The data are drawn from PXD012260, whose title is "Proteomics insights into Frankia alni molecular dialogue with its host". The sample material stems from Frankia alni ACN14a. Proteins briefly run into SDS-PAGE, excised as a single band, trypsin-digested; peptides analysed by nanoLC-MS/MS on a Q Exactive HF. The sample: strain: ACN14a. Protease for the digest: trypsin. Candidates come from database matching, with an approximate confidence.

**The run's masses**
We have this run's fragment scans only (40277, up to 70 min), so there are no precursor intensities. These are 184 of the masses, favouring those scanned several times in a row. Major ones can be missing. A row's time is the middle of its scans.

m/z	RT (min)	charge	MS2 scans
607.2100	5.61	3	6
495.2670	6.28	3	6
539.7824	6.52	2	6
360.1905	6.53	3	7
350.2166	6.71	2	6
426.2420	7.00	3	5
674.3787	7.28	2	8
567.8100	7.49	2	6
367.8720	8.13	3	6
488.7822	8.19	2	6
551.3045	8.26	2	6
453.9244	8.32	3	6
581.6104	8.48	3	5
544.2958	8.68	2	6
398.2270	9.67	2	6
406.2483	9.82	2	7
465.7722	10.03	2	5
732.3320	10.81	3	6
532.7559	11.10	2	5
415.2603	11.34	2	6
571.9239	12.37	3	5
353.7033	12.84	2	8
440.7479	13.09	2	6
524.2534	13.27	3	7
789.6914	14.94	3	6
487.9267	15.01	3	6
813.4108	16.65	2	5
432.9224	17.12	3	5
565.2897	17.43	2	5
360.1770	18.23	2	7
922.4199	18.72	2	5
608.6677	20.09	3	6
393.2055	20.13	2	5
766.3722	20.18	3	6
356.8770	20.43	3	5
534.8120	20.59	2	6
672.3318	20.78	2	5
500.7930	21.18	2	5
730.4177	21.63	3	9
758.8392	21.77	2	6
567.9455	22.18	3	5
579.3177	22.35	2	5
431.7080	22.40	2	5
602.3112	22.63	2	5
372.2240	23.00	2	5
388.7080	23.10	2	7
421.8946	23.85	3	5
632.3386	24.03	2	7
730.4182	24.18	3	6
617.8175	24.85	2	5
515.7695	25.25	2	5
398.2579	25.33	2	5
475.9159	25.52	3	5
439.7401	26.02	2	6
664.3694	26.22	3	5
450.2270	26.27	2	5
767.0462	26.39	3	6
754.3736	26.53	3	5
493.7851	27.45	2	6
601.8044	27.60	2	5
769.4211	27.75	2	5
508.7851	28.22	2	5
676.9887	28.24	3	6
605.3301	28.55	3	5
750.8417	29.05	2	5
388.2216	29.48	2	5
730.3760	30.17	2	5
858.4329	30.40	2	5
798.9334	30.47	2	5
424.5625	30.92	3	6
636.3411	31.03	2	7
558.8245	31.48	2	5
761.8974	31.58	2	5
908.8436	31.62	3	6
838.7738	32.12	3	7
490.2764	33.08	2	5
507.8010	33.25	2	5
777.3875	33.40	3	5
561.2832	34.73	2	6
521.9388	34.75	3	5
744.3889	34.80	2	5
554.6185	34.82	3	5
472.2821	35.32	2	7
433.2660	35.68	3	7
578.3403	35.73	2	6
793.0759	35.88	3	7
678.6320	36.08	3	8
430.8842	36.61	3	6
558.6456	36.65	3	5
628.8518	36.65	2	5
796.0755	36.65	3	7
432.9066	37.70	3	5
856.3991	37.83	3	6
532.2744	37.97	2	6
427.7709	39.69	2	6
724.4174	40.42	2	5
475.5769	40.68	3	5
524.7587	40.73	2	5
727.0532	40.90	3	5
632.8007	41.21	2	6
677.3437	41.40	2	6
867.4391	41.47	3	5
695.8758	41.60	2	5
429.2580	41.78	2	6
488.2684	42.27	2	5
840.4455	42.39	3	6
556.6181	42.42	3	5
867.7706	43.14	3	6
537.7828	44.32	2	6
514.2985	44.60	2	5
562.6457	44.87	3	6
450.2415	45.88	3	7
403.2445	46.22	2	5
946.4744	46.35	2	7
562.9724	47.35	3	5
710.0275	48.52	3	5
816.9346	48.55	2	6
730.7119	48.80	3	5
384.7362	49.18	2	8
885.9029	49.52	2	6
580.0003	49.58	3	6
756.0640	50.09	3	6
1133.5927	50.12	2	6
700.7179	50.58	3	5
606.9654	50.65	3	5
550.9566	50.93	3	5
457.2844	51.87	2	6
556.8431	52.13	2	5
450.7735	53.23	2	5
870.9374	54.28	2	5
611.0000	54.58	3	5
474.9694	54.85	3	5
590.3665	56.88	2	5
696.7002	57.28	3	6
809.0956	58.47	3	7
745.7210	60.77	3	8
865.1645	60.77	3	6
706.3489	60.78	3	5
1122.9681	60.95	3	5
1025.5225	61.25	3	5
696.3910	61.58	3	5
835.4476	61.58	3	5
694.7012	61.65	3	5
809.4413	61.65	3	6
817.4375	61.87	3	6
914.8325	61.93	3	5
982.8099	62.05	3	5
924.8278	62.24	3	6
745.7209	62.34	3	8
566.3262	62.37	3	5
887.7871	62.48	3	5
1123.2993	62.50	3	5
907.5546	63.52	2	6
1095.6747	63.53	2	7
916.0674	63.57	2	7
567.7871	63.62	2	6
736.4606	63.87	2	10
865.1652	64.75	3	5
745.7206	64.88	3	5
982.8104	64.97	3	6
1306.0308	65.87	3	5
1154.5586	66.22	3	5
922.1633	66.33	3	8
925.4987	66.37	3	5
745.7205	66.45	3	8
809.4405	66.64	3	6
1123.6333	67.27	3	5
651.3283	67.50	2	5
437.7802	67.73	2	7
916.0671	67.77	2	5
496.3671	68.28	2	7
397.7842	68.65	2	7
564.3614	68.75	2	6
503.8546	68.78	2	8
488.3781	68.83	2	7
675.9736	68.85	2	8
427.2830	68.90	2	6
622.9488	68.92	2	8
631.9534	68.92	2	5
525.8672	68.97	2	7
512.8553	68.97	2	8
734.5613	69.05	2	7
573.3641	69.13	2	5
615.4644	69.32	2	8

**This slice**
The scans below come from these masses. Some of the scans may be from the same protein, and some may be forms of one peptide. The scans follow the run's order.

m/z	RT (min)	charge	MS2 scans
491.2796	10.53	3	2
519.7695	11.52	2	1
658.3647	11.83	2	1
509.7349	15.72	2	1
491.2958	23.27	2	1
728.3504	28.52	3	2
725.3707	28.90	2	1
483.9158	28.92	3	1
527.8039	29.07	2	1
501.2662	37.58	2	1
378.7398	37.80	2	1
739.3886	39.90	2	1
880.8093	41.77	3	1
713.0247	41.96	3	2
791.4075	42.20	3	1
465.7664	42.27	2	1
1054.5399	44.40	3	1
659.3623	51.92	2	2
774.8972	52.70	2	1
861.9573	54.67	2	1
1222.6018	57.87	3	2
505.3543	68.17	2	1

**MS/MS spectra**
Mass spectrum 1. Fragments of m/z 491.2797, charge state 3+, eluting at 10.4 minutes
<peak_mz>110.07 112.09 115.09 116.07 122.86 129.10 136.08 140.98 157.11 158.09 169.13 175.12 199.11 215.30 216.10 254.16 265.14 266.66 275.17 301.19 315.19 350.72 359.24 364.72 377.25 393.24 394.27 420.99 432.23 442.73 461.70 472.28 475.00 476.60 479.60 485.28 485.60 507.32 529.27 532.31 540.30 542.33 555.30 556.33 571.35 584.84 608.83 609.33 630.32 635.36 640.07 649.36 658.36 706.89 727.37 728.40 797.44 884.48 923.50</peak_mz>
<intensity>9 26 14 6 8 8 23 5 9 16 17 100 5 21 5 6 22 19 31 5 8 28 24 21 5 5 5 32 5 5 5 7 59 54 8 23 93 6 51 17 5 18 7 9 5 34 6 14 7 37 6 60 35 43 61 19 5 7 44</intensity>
Suggested sequence: RVHRPVPTPAGER (firm)
Matched peaks:
  110.07 Imm-H
  112.09 Imm-R-NH3
  157.11 y1-H2O
  158.09 y1-NH3
  175.12 y1
  199.11 internal PT
  254.16 internal RP
  265.14 y5^2
  266.66 b4-NH3^2
  275.17 b4^2
  315.19 b5-NH3^2
  364.72 b6-NH3^2
  393.24 b3
  472.28 b8^2
  485.28 precursor-H2O^3
  485.60 precursor-NH3^3
  529.27 y5
  532.31 b4-NH3
  540.30 y10^2
  556.33 b10^2
  584.84 b11^2
  608.83 y11^2
  630.32 y6
  649.36 b12^2
  658.36 y12^2
  727.37 y7
  923.50 y9

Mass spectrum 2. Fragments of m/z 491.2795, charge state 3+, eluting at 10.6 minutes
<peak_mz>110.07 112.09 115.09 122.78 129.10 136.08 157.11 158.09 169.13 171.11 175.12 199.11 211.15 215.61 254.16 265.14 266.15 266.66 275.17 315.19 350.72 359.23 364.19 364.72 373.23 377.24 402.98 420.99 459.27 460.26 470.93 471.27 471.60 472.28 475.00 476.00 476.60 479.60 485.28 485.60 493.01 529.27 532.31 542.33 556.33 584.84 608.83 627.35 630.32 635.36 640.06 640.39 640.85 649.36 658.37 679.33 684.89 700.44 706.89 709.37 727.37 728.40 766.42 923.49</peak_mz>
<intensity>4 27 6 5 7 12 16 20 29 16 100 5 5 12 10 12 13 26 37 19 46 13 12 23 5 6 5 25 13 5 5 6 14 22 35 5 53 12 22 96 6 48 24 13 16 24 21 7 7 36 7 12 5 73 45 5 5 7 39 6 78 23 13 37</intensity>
Same precursor as scan 1 and at about the same time. The peaks in common include scan 1's y1, y5, y5^2, y6, y7, y9, y11^2 and y12^2.
Suggested sequence: RVHRPVPTPAGER (firm)
Matched peaks:
  110.07 Imm-H
  112.09 Imm-R-NH3
  157.11 y1-H2O
  158.09 y1-NH3
  171.11 internal PT-CO
  175.12 y1
  199.11 internal PT
  254.16 internal RP
  265.14 y5^2
  266.66 b4-NH3^2
  275.17 b4^2
  315.19 b5-NH3^2
  364.19 y7^2
  364.72 b6-NH3^2
  373.23 b6^2
  472.28 b8^2
  485.28 precursor-H2O^3
  485.60 precursor-NH3^3
  529.27 y5
  532.31 b4-NH3
  556.33 b10^2
  584.84 b11^2
  608.83 y11^2
  630.32 y6
  640.85 b12-NH3^2
  649.36 b12^2
  658.37 y12^2
  709.37 y7-H2O
  727.37 y7
  923.49 y9

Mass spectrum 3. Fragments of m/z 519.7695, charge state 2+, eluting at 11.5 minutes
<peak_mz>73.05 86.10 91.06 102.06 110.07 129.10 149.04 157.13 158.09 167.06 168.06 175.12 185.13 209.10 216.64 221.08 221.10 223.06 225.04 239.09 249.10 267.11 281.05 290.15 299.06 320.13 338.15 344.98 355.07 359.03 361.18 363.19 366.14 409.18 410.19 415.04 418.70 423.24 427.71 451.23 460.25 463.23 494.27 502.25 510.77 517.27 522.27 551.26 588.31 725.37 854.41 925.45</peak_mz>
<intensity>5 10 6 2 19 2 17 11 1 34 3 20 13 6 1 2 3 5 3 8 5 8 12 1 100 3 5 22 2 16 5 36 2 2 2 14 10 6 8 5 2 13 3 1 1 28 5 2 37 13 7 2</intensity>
Suggested sequence: LAEHAGVADR (firm)
Matched peaks:
  86.10 Imm-L/I
  102.06 Imm-E
  110.07 Imm-H
  157.13 a2
  158.09 y1-NH3
  175.12 y1
  185.13 b2
  209.10 internal HA
  249.10 internal EH-H2O
  267.11 internal EH
  290.15 y2
  320.13 internal AEH-H2O
  338.15 internal AEH
  361.18 y3
  363.19 y7^2
  409.18 internal AEHA
  418.70 y8-H2O^2
  423.24 a4
  427.71 y8^2
  451.23 b4
  460.25 y4
  463.23 y9^2
  494.27 a5
  510.77 precursor-H2O^2
  517.27 y5
  522.27 b5
  588.31 y6
  725.37 y7
  854.41 y8
  925.45 y9

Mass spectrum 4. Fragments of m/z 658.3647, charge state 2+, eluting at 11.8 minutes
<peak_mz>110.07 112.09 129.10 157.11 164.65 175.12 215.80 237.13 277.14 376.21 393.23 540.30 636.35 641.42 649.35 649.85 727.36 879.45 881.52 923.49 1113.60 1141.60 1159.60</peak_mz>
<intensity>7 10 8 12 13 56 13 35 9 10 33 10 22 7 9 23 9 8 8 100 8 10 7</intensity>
Against scan 2, this peptide measures about 156.10 Da lighter. Recurring here: that scan's y1, y7 and y9.
Suggested sequence: VHRPVPTPAGER (good)
Matched peaks:
  110.07 Imm-H
  112.09 Imm-R-NH3
  157.11 y1-H2O
  175.12 y1
  237.13 b2
  376.21 b3-NH3
  393.23 b3
  540.30 y10^2
  649.35 precursor-H2O^2
  649.85 precursor-NH3^2
  727.36 y7
  923.49 y9
  1113.60 a11
  1141.60 b11

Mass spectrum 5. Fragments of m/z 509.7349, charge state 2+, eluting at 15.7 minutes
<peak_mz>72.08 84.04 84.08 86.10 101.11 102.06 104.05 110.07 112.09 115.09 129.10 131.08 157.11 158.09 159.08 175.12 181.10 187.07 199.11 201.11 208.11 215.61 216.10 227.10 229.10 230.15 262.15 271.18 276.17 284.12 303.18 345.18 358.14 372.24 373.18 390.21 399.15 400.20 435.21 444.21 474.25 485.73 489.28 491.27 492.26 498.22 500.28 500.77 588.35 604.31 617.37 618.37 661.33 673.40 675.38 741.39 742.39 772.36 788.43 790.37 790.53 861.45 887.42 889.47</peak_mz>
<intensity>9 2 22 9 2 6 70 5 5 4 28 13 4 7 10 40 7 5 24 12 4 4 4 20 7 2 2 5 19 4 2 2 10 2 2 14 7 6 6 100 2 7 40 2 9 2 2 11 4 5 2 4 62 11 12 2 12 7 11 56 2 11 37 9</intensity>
Suggested sequence: MPEGDVSQR (firm)
Matched peaks:
  72.08 Imm-V
  84.04 Imm-E-H2O
  102.06 Imm-E
  104.05 Imm-M
  112.09 Imm-R-NH3
  157.11 y1-H2O
  158.09 y1-NH3
  159.08 internal EG-CO
  175.12 y1
  187.07 internal EG
  199.11 internal PE-CO
  201.11 a2
  216.10 internal SQ
  227.10 internal PE
  229.10 b2
  284.12 internal PEG
  303.18 y2
  358.14 b3
  373.18 y3-NH3
  390.21 y3
  399.15 internal PEGD
  435.21 y8-H2O^2
  444.21 y8^2
  489.28 y4
  498.22 internal PEGDV
  604.31 y5
  661.33 y6
  772.36 y7-H2O
  790.37 y7
  887.42 y8

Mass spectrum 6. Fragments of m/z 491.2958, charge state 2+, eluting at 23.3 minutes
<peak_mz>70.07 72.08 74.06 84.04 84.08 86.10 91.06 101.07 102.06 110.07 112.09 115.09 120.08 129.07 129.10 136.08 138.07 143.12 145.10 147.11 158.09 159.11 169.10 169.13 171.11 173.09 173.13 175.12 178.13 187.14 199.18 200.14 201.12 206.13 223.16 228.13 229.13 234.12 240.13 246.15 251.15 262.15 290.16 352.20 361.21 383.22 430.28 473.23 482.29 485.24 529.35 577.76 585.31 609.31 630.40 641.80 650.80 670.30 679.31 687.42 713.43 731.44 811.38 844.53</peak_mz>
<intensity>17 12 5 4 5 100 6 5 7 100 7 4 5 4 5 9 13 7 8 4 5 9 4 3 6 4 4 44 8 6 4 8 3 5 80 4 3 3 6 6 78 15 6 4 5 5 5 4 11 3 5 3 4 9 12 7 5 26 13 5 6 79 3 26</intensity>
Suggested sequence: HLTTVALAR (firm)
Matched peaks:
  72.08 Imm-V
  74.06 Imm-T
  86.10 Imm-L/I
  110.07 Imm-H
  112.09 Imm-R-NH3
  143.12 internal VA-CO
  158.09 y1-NH3
  171.11 internal VA
  173.13 internal TV-CO
  175.12 y1
  201.12 internal TV
  223.16 a2
  229.13 y2-NH3
  246.15 y2
  251.15 b2
  352.20 b3
  430.28 y4
  482.29 precursor-H2O^2
  529.35 y5
  630.40 y6
  713.43 y7-H2O
  731.44 y7
  844.53 y8

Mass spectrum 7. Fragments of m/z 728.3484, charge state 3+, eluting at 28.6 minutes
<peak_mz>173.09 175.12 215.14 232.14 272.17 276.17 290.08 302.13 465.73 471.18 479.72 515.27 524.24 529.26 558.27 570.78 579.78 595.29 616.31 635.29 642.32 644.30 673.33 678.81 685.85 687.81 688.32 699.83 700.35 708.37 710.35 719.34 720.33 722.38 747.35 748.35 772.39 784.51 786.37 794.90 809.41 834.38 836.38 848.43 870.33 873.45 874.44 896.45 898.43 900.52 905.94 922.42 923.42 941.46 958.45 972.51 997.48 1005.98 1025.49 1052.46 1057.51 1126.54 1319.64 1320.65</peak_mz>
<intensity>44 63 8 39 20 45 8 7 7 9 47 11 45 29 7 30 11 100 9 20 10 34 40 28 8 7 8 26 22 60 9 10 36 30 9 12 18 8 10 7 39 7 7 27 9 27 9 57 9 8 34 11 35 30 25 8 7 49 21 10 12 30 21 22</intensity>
Suggested sequence: TAEAHRYEVTESTLAYEGR (firm)
Matched peaks:
  173.09 b2
  175.12 y1
  215.14 internal TL
  232.14 y2
  302.13 b3
  479.72 b8^2
  524.24 y4
  529.26 b9^2
  570.78 b10-H2O^2
  579.78 b10^2
  595.29 y5
  635.29 b11-H2O^2
  644.30 b11^2
  678.81 b12-H2O^2
  687.81 b12^2
  688.32 b12^2 iso1
  708.37 y6
  786.37 b14-NH3^2
  794.90 b14^2
  809.41 y7
  896.45 y8
  905.94 y15^2
  941.46 y16^2
  958.45 b8
  997.48 y17-NH3^2
  1005.98 y17^2
  1025.49 y9
  1057.51 b9
  1126.54 y10

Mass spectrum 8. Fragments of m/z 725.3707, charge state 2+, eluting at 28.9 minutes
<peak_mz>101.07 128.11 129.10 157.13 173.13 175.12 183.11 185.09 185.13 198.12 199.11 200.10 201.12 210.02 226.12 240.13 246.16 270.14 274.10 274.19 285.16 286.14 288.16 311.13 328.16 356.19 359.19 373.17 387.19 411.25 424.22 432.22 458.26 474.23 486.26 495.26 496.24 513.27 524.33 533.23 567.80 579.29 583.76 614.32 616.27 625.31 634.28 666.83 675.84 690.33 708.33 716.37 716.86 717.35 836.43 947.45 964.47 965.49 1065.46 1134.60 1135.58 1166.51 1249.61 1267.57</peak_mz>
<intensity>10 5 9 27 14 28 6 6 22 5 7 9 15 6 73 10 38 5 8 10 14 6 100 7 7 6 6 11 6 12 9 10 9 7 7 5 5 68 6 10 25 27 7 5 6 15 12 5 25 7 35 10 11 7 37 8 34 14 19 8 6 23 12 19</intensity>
Suggested sequence: VTDGLQKEFGEAR (firm)
Matched peaks:
  101.07 Imm-Q
  173.13 a2
  175.12 y1
  183.11 b2-H2O
  201.12 b2
  246.16 y2
  274.10 internal TDG
  286.14 internal DGL
  288.16 a3
  373.17 b4
  387.19 internal TDGL
  432.22 y4
  458.26 a5
  474.23 y8-NH3^2
  486.26 b5
  567.80 y10^2
  579.29 y5
  614.32 b6
  625.31 y11^2
  666.83 y12-H2O^2
  675.84 y12^2
  708.33 y6
  716.37 precursor-H2O^2
  716.86 precursor-NH3^2
  836.43 y7
  947.45 y8-NH3
  1134.60 y10
  1249.61 y11

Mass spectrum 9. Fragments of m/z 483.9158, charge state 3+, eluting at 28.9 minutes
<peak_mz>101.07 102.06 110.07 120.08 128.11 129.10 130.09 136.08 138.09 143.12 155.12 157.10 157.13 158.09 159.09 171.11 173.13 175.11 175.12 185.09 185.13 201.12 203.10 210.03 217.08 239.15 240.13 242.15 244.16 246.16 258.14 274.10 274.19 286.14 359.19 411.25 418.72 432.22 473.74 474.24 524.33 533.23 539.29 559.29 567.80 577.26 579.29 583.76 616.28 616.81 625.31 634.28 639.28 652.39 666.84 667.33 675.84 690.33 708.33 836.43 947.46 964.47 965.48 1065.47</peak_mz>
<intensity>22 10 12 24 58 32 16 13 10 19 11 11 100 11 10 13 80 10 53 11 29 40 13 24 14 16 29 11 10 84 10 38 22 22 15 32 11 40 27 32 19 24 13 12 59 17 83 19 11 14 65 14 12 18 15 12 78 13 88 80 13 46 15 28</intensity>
The same neutral mass as scan 8, at another charge and at about the same time. Shared peaks include scan 8's y2, y4, y5, y6, y7, y10^2, y11^2 and y12^2.
Suggested sequence: VTDGLQKEFGEAR (firm)
Matched peaks:
  101.07 Imm-Q
  102.06 Imm-E
  120.08 Imm-F
  143.12 internal GL-CO
  158.09 y1-NH3
  171.11 internal GL
  173.13 a2
  175.12 y1
  201.12 b2
  217.08 internal TD
  240.13 internal KE-H2O
  242.15 internal LQ
  246.16 y2
  258.14 internal KE
  274.10 internal TDG
  286.14 internal DGL
  418.72 y7^2
  432.22 y4
  473.74 y8-H2O^2
  474.24 y8-NH3^2
  539.29 y9^2
  559.29 y10-NH3^2
  567.80 y10^2
  579.29 y5
  625.31 y11^2
  666.84 y12-H2O^2
  667.33 y12-NH3^2
  675.84 y12^2
  708.33 y6
  836.43 y7
  947.46 y8-NH3

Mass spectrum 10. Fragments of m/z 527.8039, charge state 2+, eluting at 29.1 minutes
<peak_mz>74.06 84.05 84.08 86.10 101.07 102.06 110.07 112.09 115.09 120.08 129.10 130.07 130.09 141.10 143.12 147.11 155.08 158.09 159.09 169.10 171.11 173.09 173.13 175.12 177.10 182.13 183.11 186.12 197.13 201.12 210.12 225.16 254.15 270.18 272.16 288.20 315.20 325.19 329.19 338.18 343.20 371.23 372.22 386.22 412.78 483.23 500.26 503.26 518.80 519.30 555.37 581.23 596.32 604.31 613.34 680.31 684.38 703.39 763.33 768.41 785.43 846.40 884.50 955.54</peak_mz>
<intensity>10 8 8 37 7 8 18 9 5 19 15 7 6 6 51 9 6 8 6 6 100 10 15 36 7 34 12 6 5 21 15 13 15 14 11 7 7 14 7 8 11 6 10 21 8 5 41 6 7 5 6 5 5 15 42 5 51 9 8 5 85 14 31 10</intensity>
Suggested sequence: VAVTALNGPGR (firm)
Matched peaks:
  74.06 Imm-T
  86.10 Imm-L/I
  112.09 Imm-R-NH3
  143.12 a2
  155.08 internal GP
  158.09 y1-NH3
  171.11 b2
  173.09 internal TA
  173.13 internal VT-CO
  175.12 y1
  183.11 internal VT-H2O
  201.12 internal VT
  254.15 internal AVT-H2O
  270.18 b3
  272.16 internal AVT
  329.19 y3
  343.20 internal AVTA
  371.23 b4
  386.22 y4
  483.23 y5-NH3
  500.26 y5
  518.80 precursor-H2O^2
  519.30 precursor-NH3^2
  596.32 y6-NH3
  613.34 y6
  684.38 y7
  768.41 y8-NH3
  785.43 y8
  884.50 y9
  955.54 y10
Probable second peptide in the scan: EAHGGEVTVVTMGPAK [z=3] - y1 147.11, y3 315.20, y4 372.22, y5 503.26, b6 581.23, y6 604.31, y7 703.39

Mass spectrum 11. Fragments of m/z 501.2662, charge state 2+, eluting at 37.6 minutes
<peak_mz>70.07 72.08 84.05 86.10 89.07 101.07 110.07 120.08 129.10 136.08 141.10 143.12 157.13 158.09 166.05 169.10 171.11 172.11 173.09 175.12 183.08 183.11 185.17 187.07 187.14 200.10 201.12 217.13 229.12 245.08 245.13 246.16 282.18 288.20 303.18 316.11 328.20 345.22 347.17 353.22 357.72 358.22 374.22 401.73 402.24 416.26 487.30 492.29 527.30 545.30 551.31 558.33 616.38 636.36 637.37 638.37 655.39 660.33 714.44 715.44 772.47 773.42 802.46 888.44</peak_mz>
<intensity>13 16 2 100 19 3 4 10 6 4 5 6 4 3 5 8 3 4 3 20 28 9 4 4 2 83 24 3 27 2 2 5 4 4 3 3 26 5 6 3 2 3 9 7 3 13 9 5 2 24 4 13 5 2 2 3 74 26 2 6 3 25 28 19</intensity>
Suggested sequence: IDLDEAVAR (firm)
Matched peaks:
  72.08 Imm-V
  84.05 Imm-E-H2O
  86.10 Imm-L/I
  143.12 internal AV-CO
  158.09 y1-NH3
  171.11 internal AV
  175.12 y1
  201.12 a2
  229.12 b2
  245.08 internal DE
  246.16 y2
  316.11 internal DEA
  328.20 y3-NH3
  345.22 y3
  416.26 y4
  527.30 y5-H2O
  545.30 y5
  660.33 y6
  773.42 y7
  888.44 y8
Probable second peptide in the scan: AQFPALAAGR [z=2] - b2 200.10, y3 303.18, b3 347.17, y4 374.22, y5 487.30, y6 558.33, y7 655.39, y8 802.46

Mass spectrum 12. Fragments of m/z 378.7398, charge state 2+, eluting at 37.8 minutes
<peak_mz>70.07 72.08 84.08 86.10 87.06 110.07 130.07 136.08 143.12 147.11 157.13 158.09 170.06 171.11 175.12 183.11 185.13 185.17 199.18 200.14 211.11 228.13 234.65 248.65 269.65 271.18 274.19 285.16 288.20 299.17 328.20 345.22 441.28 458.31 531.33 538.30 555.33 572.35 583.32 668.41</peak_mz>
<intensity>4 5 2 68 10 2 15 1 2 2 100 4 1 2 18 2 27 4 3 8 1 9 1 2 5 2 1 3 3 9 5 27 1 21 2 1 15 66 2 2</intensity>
Suggested sequence: ALNLGLR (firm)
Matched peaks:
  86.10 Imm-L/I
  87.06 Imm-N
  143.12 internal LG-CO
  157.13 a2
  158.09 y1-NH3
  171.11 internal LG
  175.12 y1
  185.13 b2
  200.14 internal LN-CO
  228.13 internal LN
  271.18 a3
  285.16 internal NLG
  288.20 y2
  299.17 b3
  328.20 y3-NH3
  345.22 y3
  441.28 y4-NH3
  458.31 y4
  555.33 y5-NH3
  572.35 y5
  668.41 y6-NH3

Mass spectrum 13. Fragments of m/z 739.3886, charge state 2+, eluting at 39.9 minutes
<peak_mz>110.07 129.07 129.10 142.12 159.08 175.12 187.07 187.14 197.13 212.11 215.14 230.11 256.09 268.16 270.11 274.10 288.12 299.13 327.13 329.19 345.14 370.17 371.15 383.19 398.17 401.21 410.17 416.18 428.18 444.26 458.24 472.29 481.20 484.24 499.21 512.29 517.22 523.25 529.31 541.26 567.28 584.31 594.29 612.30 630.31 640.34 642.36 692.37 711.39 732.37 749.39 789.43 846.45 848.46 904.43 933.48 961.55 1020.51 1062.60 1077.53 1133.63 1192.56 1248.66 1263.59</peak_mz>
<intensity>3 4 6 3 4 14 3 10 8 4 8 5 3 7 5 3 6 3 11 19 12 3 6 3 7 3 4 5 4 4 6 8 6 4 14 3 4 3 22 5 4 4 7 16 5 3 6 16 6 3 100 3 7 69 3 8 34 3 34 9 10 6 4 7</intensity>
Suggested sequence: AGTDATLVGYGPTVR (firm)
Matched peaks:
  129.07 b2
  159.08 internal GT
  175.12 y1
  187.07 internal DA
  187.14 internal TL-CO
  197.13 internal TL-H2O
  212.11 b3-H2O
  215.14 internal TL
  230.11 b3
  256.09 internal GTD-H2O
  270.11 internal TDA-H2O
  274.10 internal GTD
  288.12 internal TDA
  327.13 b4-H2O
  345.14 b4
  398.17 b5-H2O
  416.18 b5
  472.29 y4
  499.21 b6-H2O
  512.29 y5-NH3
  517.22 b6
  529.31 y5
  612.30 b7-H2O
  630.31 b7
  692.37 y6
  732.37 y7-NH3
  749.39 y7
  848.46 y8
  961.55 y9
  1062.60 y10
  1133.63 y11
  1248.66 y12

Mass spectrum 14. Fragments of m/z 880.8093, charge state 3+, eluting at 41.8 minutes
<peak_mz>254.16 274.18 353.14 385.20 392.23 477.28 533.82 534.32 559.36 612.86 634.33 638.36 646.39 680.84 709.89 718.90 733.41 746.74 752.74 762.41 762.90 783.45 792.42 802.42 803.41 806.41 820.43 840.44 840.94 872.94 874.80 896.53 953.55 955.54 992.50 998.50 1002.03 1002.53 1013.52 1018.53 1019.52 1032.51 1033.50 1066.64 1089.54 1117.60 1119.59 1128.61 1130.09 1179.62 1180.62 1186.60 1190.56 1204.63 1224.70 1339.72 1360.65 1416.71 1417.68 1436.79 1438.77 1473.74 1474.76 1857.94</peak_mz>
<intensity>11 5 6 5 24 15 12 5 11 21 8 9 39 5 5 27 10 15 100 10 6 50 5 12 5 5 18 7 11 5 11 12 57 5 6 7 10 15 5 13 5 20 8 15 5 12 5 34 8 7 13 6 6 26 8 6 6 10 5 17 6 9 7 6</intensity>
Suggested sequence: AVVDPRPPGEVSPDGTLGLHSSVVVR (firm)
Matched peaks:
  254.16 internal PR
  274.18 y2
  385.20 b4
  392.23 y7^2
  477.28 y9^2
  533.82 y10^2
  559.36 y5
  612.86 y12^2
  634.33 internal PRPPGE
  638.36 b6
  646.39 y6
  709.89 y14-H2O^2
  718.90 y14^2
  762.41 y15^2
  783.45 y7
  872.94 b18^2
  874.80 precursor-H2O^3
  896.53 y8
  953.55 y9
  1002.03 y20^2
  1002.53 y20^2 iso1
  1018.53 b10
  1066.64 y10
  1117.60 b11
  1119.59 y22-H2O^2
  1128.61 y22^2
  1204.63 b12
  1224.70 y12
  1339.72 y13
  1416.71 b14
  1436.79 y14
  1473.74 b15

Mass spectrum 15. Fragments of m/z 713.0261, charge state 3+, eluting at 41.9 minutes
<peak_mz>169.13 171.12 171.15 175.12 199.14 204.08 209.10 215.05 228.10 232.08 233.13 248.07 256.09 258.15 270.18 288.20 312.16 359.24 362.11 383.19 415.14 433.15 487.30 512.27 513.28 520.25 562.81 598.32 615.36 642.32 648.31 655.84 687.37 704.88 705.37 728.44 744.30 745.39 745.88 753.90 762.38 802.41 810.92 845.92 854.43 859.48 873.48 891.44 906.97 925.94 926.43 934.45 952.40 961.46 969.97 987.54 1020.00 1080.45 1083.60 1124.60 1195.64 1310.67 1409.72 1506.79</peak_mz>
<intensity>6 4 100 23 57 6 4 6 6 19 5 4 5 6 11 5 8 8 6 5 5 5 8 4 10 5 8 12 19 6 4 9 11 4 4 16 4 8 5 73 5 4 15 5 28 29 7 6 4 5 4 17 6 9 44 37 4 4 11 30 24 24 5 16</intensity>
Suggested sequence: VVAC(+57.02)SNPVDAHQMIQQAIR (firm)
Matched peaks:
  171.15 a2
  175.12 y1
  199.14 b2
  204.08 internal AC(+57.02)-CO
  209.10 internal AH
  232.08 internal AC(+57.02)
  248.07 internal C(+57.02)S
  270.18 b3
  288.20 y2
  312.16 internal PVD
  359.24 y3
  362.11 internal C(+57.02)SN
  383.19 internal PVDA
  433.15 internal AC(+57.02)SN
  487.30 y4
  520.25 internal PVDAH
  562.81 y9^2
  598.32 y10^2
  615.36 y5
  648.31 internal PVDAHQ
  655.84 y11^2
  705.37 y12^2
  728.44 y6
  753.90 y13^2
  802.41 y14-NH3^2
  810.92 y14^2
  845.92 y15-NH3^2
  854.43 y15^2
  859.48 y7
  925.94 y16-NH3^2
  934.45 y16^2
  961.46 y17-NH3^2
  969.97 y17^2
  987.54 y8
  1124.60 y9
  1195.64 y10
  1310.67 y11
  1409.72 y12
  1506.79 y13

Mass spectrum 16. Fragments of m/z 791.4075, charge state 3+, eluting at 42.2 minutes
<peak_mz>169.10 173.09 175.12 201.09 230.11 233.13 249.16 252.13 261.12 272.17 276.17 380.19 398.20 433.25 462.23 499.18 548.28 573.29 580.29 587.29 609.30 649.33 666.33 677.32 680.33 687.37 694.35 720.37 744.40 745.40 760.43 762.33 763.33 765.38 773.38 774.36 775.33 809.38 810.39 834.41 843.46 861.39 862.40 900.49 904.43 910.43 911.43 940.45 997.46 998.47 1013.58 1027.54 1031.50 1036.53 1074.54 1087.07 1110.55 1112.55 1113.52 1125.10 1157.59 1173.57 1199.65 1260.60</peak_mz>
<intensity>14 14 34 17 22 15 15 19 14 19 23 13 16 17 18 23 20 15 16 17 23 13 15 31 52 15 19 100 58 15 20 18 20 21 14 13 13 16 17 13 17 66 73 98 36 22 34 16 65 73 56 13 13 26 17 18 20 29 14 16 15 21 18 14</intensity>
Suggested sequence: AETGPGAHTITHWLGVGSASAVPR (good)
Matched peaks:
  173.09 a2
  175.12 y1
  201.09 b2
  230.11 internal ASA
  272.17 y2
  587.29 b12^2
  680.33 b13^2
  687.37 y7
  744.40 y8
  765.38 b15^2
  834.41 b17-H2O^2
  900.49 y10
  1013.58 y11
  1027.54 y21-NH3^2
  1173.57 b12
  1199.65 y12

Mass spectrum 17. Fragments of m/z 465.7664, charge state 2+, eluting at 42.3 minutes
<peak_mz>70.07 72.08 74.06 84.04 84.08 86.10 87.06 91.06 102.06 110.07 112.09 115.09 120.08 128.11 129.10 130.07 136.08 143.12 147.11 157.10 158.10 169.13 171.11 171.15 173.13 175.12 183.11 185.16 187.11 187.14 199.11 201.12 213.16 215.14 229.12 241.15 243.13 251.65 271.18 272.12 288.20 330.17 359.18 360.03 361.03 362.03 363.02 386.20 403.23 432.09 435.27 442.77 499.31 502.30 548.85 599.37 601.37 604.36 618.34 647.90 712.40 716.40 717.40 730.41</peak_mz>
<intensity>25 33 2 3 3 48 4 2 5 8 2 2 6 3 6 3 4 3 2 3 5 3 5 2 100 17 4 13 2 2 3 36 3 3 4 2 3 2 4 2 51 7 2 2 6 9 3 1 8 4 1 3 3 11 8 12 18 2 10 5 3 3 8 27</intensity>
Suggested sequence: SLEVVDLR (firm)
Matched peaks:
  72.08 Imm-V
  84.04 Imm-E-H2O
  86.10 Imm-L/I
  102.06 Imm-E
  112.09 Imm-R-NH3
  173.13 a2
  175.12 y1
  183.11 b2-H2O
  201.12 b2
  215.14 internal LE-CO
  229.12 internal EV
  243.13 internal LE
  251.65 y4^2
  271.18 y2-NH3
  288.20 y2
  330.17 b3
  386.20 y3-NH3
  403.23 y3
  502.30 y4
  601.37 y5
  712.40 y6-H2O
  730.41 y6

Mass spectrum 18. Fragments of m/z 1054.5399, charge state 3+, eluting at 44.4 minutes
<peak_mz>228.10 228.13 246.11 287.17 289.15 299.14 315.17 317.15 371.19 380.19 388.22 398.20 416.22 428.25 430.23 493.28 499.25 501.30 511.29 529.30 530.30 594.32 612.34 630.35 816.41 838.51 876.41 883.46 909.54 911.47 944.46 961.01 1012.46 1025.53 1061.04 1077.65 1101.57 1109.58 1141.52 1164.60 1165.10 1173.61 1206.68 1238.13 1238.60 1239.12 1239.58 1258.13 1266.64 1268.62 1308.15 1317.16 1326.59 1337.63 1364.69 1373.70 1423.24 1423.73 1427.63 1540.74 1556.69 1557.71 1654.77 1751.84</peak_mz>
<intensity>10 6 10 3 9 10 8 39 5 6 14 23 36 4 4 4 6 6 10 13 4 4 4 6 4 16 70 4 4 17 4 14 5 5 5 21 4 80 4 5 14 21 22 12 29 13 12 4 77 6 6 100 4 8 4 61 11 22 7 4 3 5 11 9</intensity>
Suggested sequence: TSGAVITGEQPAEVGGERTDEPAAPAPITLAR (firm)
Matched peaks:
  228.10 b3-H2O
  228.13 internal GAV
  246.11 b3
  289.15 a4
  299.14 b4-H2O
  315.17 internal SGAV
  317.15 b4
  388.22 a5
  398.20 b5-H2O
  416.22 b5
  501.30 a6
  511.29 b6-H2O
  529.30 b6
  612.34 b7-H2O
  630.35 b7
  816.41 b9
  838.51 y8
  909.54 y9
  911.47 y18^2
  944.46 b10
  961.01 y19^2
  1025.53 y20^2
  1061.04 y21^2
  1077.65 y11
  1109.58 y22^2
  1164.60 y23-H2O^2
  1165.10 y23-NH3^2
  1173.61 y23^2
  1206.68 y12
  1238.13 y24^2
  1258.13 y25-NH3^2
  1266.64 y25^2
  1308.15 y26-H2O^2
  1317.16 y26^2
  1364.69 y27-H2O^2
  1373.70 y27^2
  1423.24 y28^2
  1423.73 y28^2 iso1

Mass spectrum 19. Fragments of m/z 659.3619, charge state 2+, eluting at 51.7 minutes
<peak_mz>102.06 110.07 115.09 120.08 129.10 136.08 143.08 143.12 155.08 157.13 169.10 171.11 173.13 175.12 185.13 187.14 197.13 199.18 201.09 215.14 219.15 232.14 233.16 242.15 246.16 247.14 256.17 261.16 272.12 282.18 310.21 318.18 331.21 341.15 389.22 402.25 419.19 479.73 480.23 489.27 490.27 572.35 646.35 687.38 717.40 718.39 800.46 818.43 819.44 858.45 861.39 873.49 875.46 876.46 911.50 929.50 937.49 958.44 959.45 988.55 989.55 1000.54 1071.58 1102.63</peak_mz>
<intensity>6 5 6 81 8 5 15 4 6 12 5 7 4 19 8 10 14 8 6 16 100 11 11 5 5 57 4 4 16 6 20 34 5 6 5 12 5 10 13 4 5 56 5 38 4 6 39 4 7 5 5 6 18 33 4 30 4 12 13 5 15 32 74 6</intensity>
Suggested sequence: FVAAEIDGLAVGR (firm)
Matched peaks:
  102.06 Imm-E
  115.09 internal AA-CO
  120.08 Imm-F
  143.08 internal AA
  143.12 internal VA-CO
  157.13 internal LA-CO
  171.11 internal VA
  175.12 y1
  185.13 internal LA
  201.09 internal AE
  219.15 a2
  232.14 y2
  242.15 internal VAA
  247.14 b2
  272.12 internal AAE
  318.18 b3
  331.21 y3
  389.22 b4
  402.25 y4
  572.35 y6
  687.38 y7
  800.46 y8
  911.50 y9-H2O
  929.50 y9
  1000.54 y10
  1071.58 y11

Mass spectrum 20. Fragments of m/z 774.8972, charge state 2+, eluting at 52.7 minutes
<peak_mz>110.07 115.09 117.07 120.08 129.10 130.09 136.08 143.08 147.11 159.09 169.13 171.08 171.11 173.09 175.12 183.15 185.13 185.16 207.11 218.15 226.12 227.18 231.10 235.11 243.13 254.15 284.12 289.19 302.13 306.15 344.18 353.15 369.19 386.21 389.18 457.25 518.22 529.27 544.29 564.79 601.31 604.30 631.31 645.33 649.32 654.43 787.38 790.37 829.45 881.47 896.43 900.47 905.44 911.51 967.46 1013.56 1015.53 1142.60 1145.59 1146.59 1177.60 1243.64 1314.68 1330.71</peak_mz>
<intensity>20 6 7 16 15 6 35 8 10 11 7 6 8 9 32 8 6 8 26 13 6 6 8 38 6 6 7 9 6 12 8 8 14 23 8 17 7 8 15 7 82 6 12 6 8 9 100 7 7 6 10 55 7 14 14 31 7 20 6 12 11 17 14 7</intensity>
Suggested sequence: YAATELLWGSAPNR (firm)
Matched peaks:
  115.09 internal AA-CO
  136.08 Imm-Y
  143.08 internal AA
  159.09 Imm-W
  173.09 internal AT
  175.12 y1
  207.11 a2
  227.18 internal LL
  231.10 internal TE
  235.11 b2
  243.13 internal EL
  284.12 internal ATE-H2O
  302.13 internal ATE
  306.15 b3
  344.18 internal TEL
  369.19 y3-NH3
  386.21 y3
  389.18 b4-H2O
  457.25 y4
  518.22 b5-H2O
  544.29 y5
  601.31 y6
  631.31 b6-H2O
  649.32 b6
  787.38 y7
  900.47 y8
  1013.56 y9
  1142.60 y10
  1243.64 y11
  1314.68 y12

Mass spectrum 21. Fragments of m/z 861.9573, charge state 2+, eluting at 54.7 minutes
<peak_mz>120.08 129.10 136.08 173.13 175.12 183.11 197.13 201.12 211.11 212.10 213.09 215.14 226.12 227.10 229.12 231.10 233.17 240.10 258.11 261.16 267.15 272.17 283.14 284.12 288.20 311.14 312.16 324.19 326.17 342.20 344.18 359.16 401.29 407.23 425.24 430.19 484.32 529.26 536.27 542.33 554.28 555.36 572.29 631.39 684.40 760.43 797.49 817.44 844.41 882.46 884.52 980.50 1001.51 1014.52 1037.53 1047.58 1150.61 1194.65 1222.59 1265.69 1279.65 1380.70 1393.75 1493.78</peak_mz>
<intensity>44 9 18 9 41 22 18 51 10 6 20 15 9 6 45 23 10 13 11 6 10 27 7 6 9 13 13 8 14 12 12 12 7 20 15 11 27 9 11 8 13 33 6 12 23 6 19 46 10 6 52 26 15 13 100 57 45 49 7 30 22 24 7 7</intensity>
Suggested sequence: VTEQAFYSLEAPVLR (firm)
Matched peaks:
  120.08 Imm-F
  136.08 Imm-Y
  173.13 a2
  175.12 y1
  183.11 b2-H2O
  197.13 internal PV
  201.12 b2
  213.09 internal TE-H2O
  231.10 internal TE
  240.10 internal EQ-H2O
  258.11 internal EQ
  288.20 y2
  312.16 b3-H2O
  359.16 internal TEQ
  430.19 internal TEQA
  484.32 y4
  529.26 b5
  555.36 y5
  684.40 y6
  797.49 y7
  884.52 y8
  1047.58 y9
  1194.65 y10
  1265.69 y11
  1393.75 y12

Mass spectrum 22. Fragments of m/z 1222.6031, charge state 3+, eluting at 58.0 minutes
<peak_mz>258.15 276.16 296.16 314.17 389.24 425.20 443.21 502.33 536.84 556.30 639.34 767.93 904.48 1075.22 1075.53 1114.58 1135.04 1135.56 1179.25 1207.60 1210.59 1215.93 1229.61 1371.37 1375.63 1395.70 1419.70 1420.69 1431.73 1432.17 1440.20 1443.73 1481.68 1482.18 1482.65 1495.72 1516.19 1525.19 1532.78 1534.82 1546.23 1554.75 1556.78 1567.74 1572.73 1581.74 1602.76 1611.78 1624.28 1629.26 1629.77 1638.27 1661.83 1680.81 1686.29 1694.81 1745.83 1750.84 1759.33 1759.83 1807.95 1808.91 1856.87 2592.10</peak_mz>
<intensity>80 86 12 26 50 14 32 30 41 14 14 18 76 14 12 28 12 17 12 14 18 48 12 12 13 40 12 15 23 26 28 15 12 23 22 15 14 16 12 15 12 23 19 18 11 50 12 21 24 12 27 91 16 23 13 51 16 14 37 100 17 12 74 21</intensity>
Suggested sequence: no peptide assigned

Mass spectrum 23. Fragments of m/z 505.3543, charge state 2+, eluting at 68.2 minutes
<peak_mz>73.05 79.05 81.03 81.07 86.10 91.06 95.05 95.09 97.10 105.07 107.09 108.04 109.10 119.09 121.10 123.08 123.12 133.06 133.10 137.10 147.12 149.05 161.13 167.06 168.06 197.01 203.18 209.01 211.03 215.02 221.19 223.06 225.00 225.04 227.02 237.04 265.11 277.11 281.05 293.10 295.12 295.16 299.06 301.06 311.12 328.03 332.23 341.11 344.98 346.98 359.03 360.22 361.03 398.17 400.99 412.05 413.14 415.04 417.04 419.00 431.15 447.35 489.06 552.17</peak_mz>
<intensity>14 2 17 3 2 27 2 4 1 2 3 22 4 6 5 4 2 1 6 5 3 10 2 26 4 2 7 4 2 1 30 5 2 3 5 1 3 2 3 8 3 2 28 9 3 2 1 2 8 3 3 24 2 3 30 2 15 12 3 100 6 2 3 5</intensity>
Suggested sequence: unidentified

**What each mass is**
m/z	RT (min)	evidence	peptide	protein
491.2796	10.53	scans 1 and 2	RVHRPVPTPAGER	Methyltransferase (Q0RLQ9)
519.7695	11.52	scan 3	LAEHAGVADR	Methyltransferase (Q0RLQ9)
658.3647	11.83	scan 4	VHRPVPTPAGER	Methyltransferase (Q0RLQ9)
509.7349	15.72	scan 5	MPEGDVSQR	nudF
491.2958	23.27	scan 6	HLTTVALAR	PPM-type phosphatase domain-containing protein (Q0RIX6)
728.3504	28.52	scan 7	TAEAHRYEVTESTLAYEGR	nudF
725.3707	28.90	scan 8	VTDGLQKEFGEAR	Pyruvate dehydrogenase E1 component, beta subunit (Q0RUI7)
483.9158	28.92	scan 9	VTDGLQKEFGEAR	Pyruvate dehydrogenase E1 component, beta subunit (Q0RUI7)
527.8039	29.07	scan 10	VAVTALNGPGR	PPM-type phosphatase domain-containing protein (Q0RIX6)
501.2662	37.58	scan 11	IDLDEAVAR	nudF
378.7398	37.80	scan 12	ALNLGLR	Pyruvate dehydrogenase E1 component, beta subunit (Q0RUI7)
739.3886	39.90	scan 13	AGTDATLVGYGPTVR	Pyruvate dehydrogenase E1 component, beta subunit (Q0RUI7)
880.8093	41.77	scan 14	AVVDPRPPGEVSPDGTLGLHSSVVVR	Pyruvate dehydrogenase E1 component, beta subunit (Q0RUI7)
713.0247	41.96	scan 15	VVAC(+57.02)SNPVDAHQMIQQAIR	Pyruvate dehydrogenase E1 component, beta subunit (Q0RUI7)
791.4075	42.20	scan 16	AETGPGAHTITHWLGVGSASAVPR	PPM-type phosphatase domain-containing protein (Q0RIX6)
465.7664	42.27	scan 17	SLEVVDLR	Pyruvate dehydrogenase E1 component, beta subunit (Q0RUI7)
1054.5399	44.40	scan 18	TSGAVITGEQPAEVGGERTDEPAAPAPITLAR	Pyruvate dehydrogenase E1 component, beta subunit (Q0RUI7)
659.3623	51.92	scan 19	FVAAEIDGLAVGR	Methyltransferase (Q0RLQ9)
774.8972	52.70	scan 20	YAATELLWGSAPNR	Methyltransferase (Q0RLQ9)
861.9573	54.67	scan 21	VTEQAFYSLEAPVLR	Pyruvate dehydrogenase E1 component, beta subunit (Q0RUI7)
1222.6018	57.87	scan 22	no label	-
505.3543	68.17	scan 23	no label	-

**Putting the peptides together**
- Scans 1, 2, 3, 4, 19 and 20: 5 peptides of Methyltransferase (FRAAL2901, Q0RLQ9). These scans cover residues 10-36, 74-83 and 179-191 of its 207 residues.
- Scans 5, 7 and 11: 3 peptides of ADP-ribose pyrophosphatase (nudF, Q0RFC8). These scans cover residues 2-20, 31-39 and 155-163 of its 207 residues.
- Scans 6, 10 and 16: 3 peptides of PPM-type phosphatase domain-containing protein (FRAAL3896, Q0RIX6). These scans cover residues 224-258 and 295-303 of its 326 residues.
- Scans 8, 9, 12, 13, 14, 15, 17, 18 and 21: 8 peptides of Pyruvate dehydrogenase E1 component, beta subunit (FRAAL0070, Q0RUI7). These scans cover residues 2-40, 65-77, 170-188, 206-246, 262-269 and 309-323 of its 357 residues.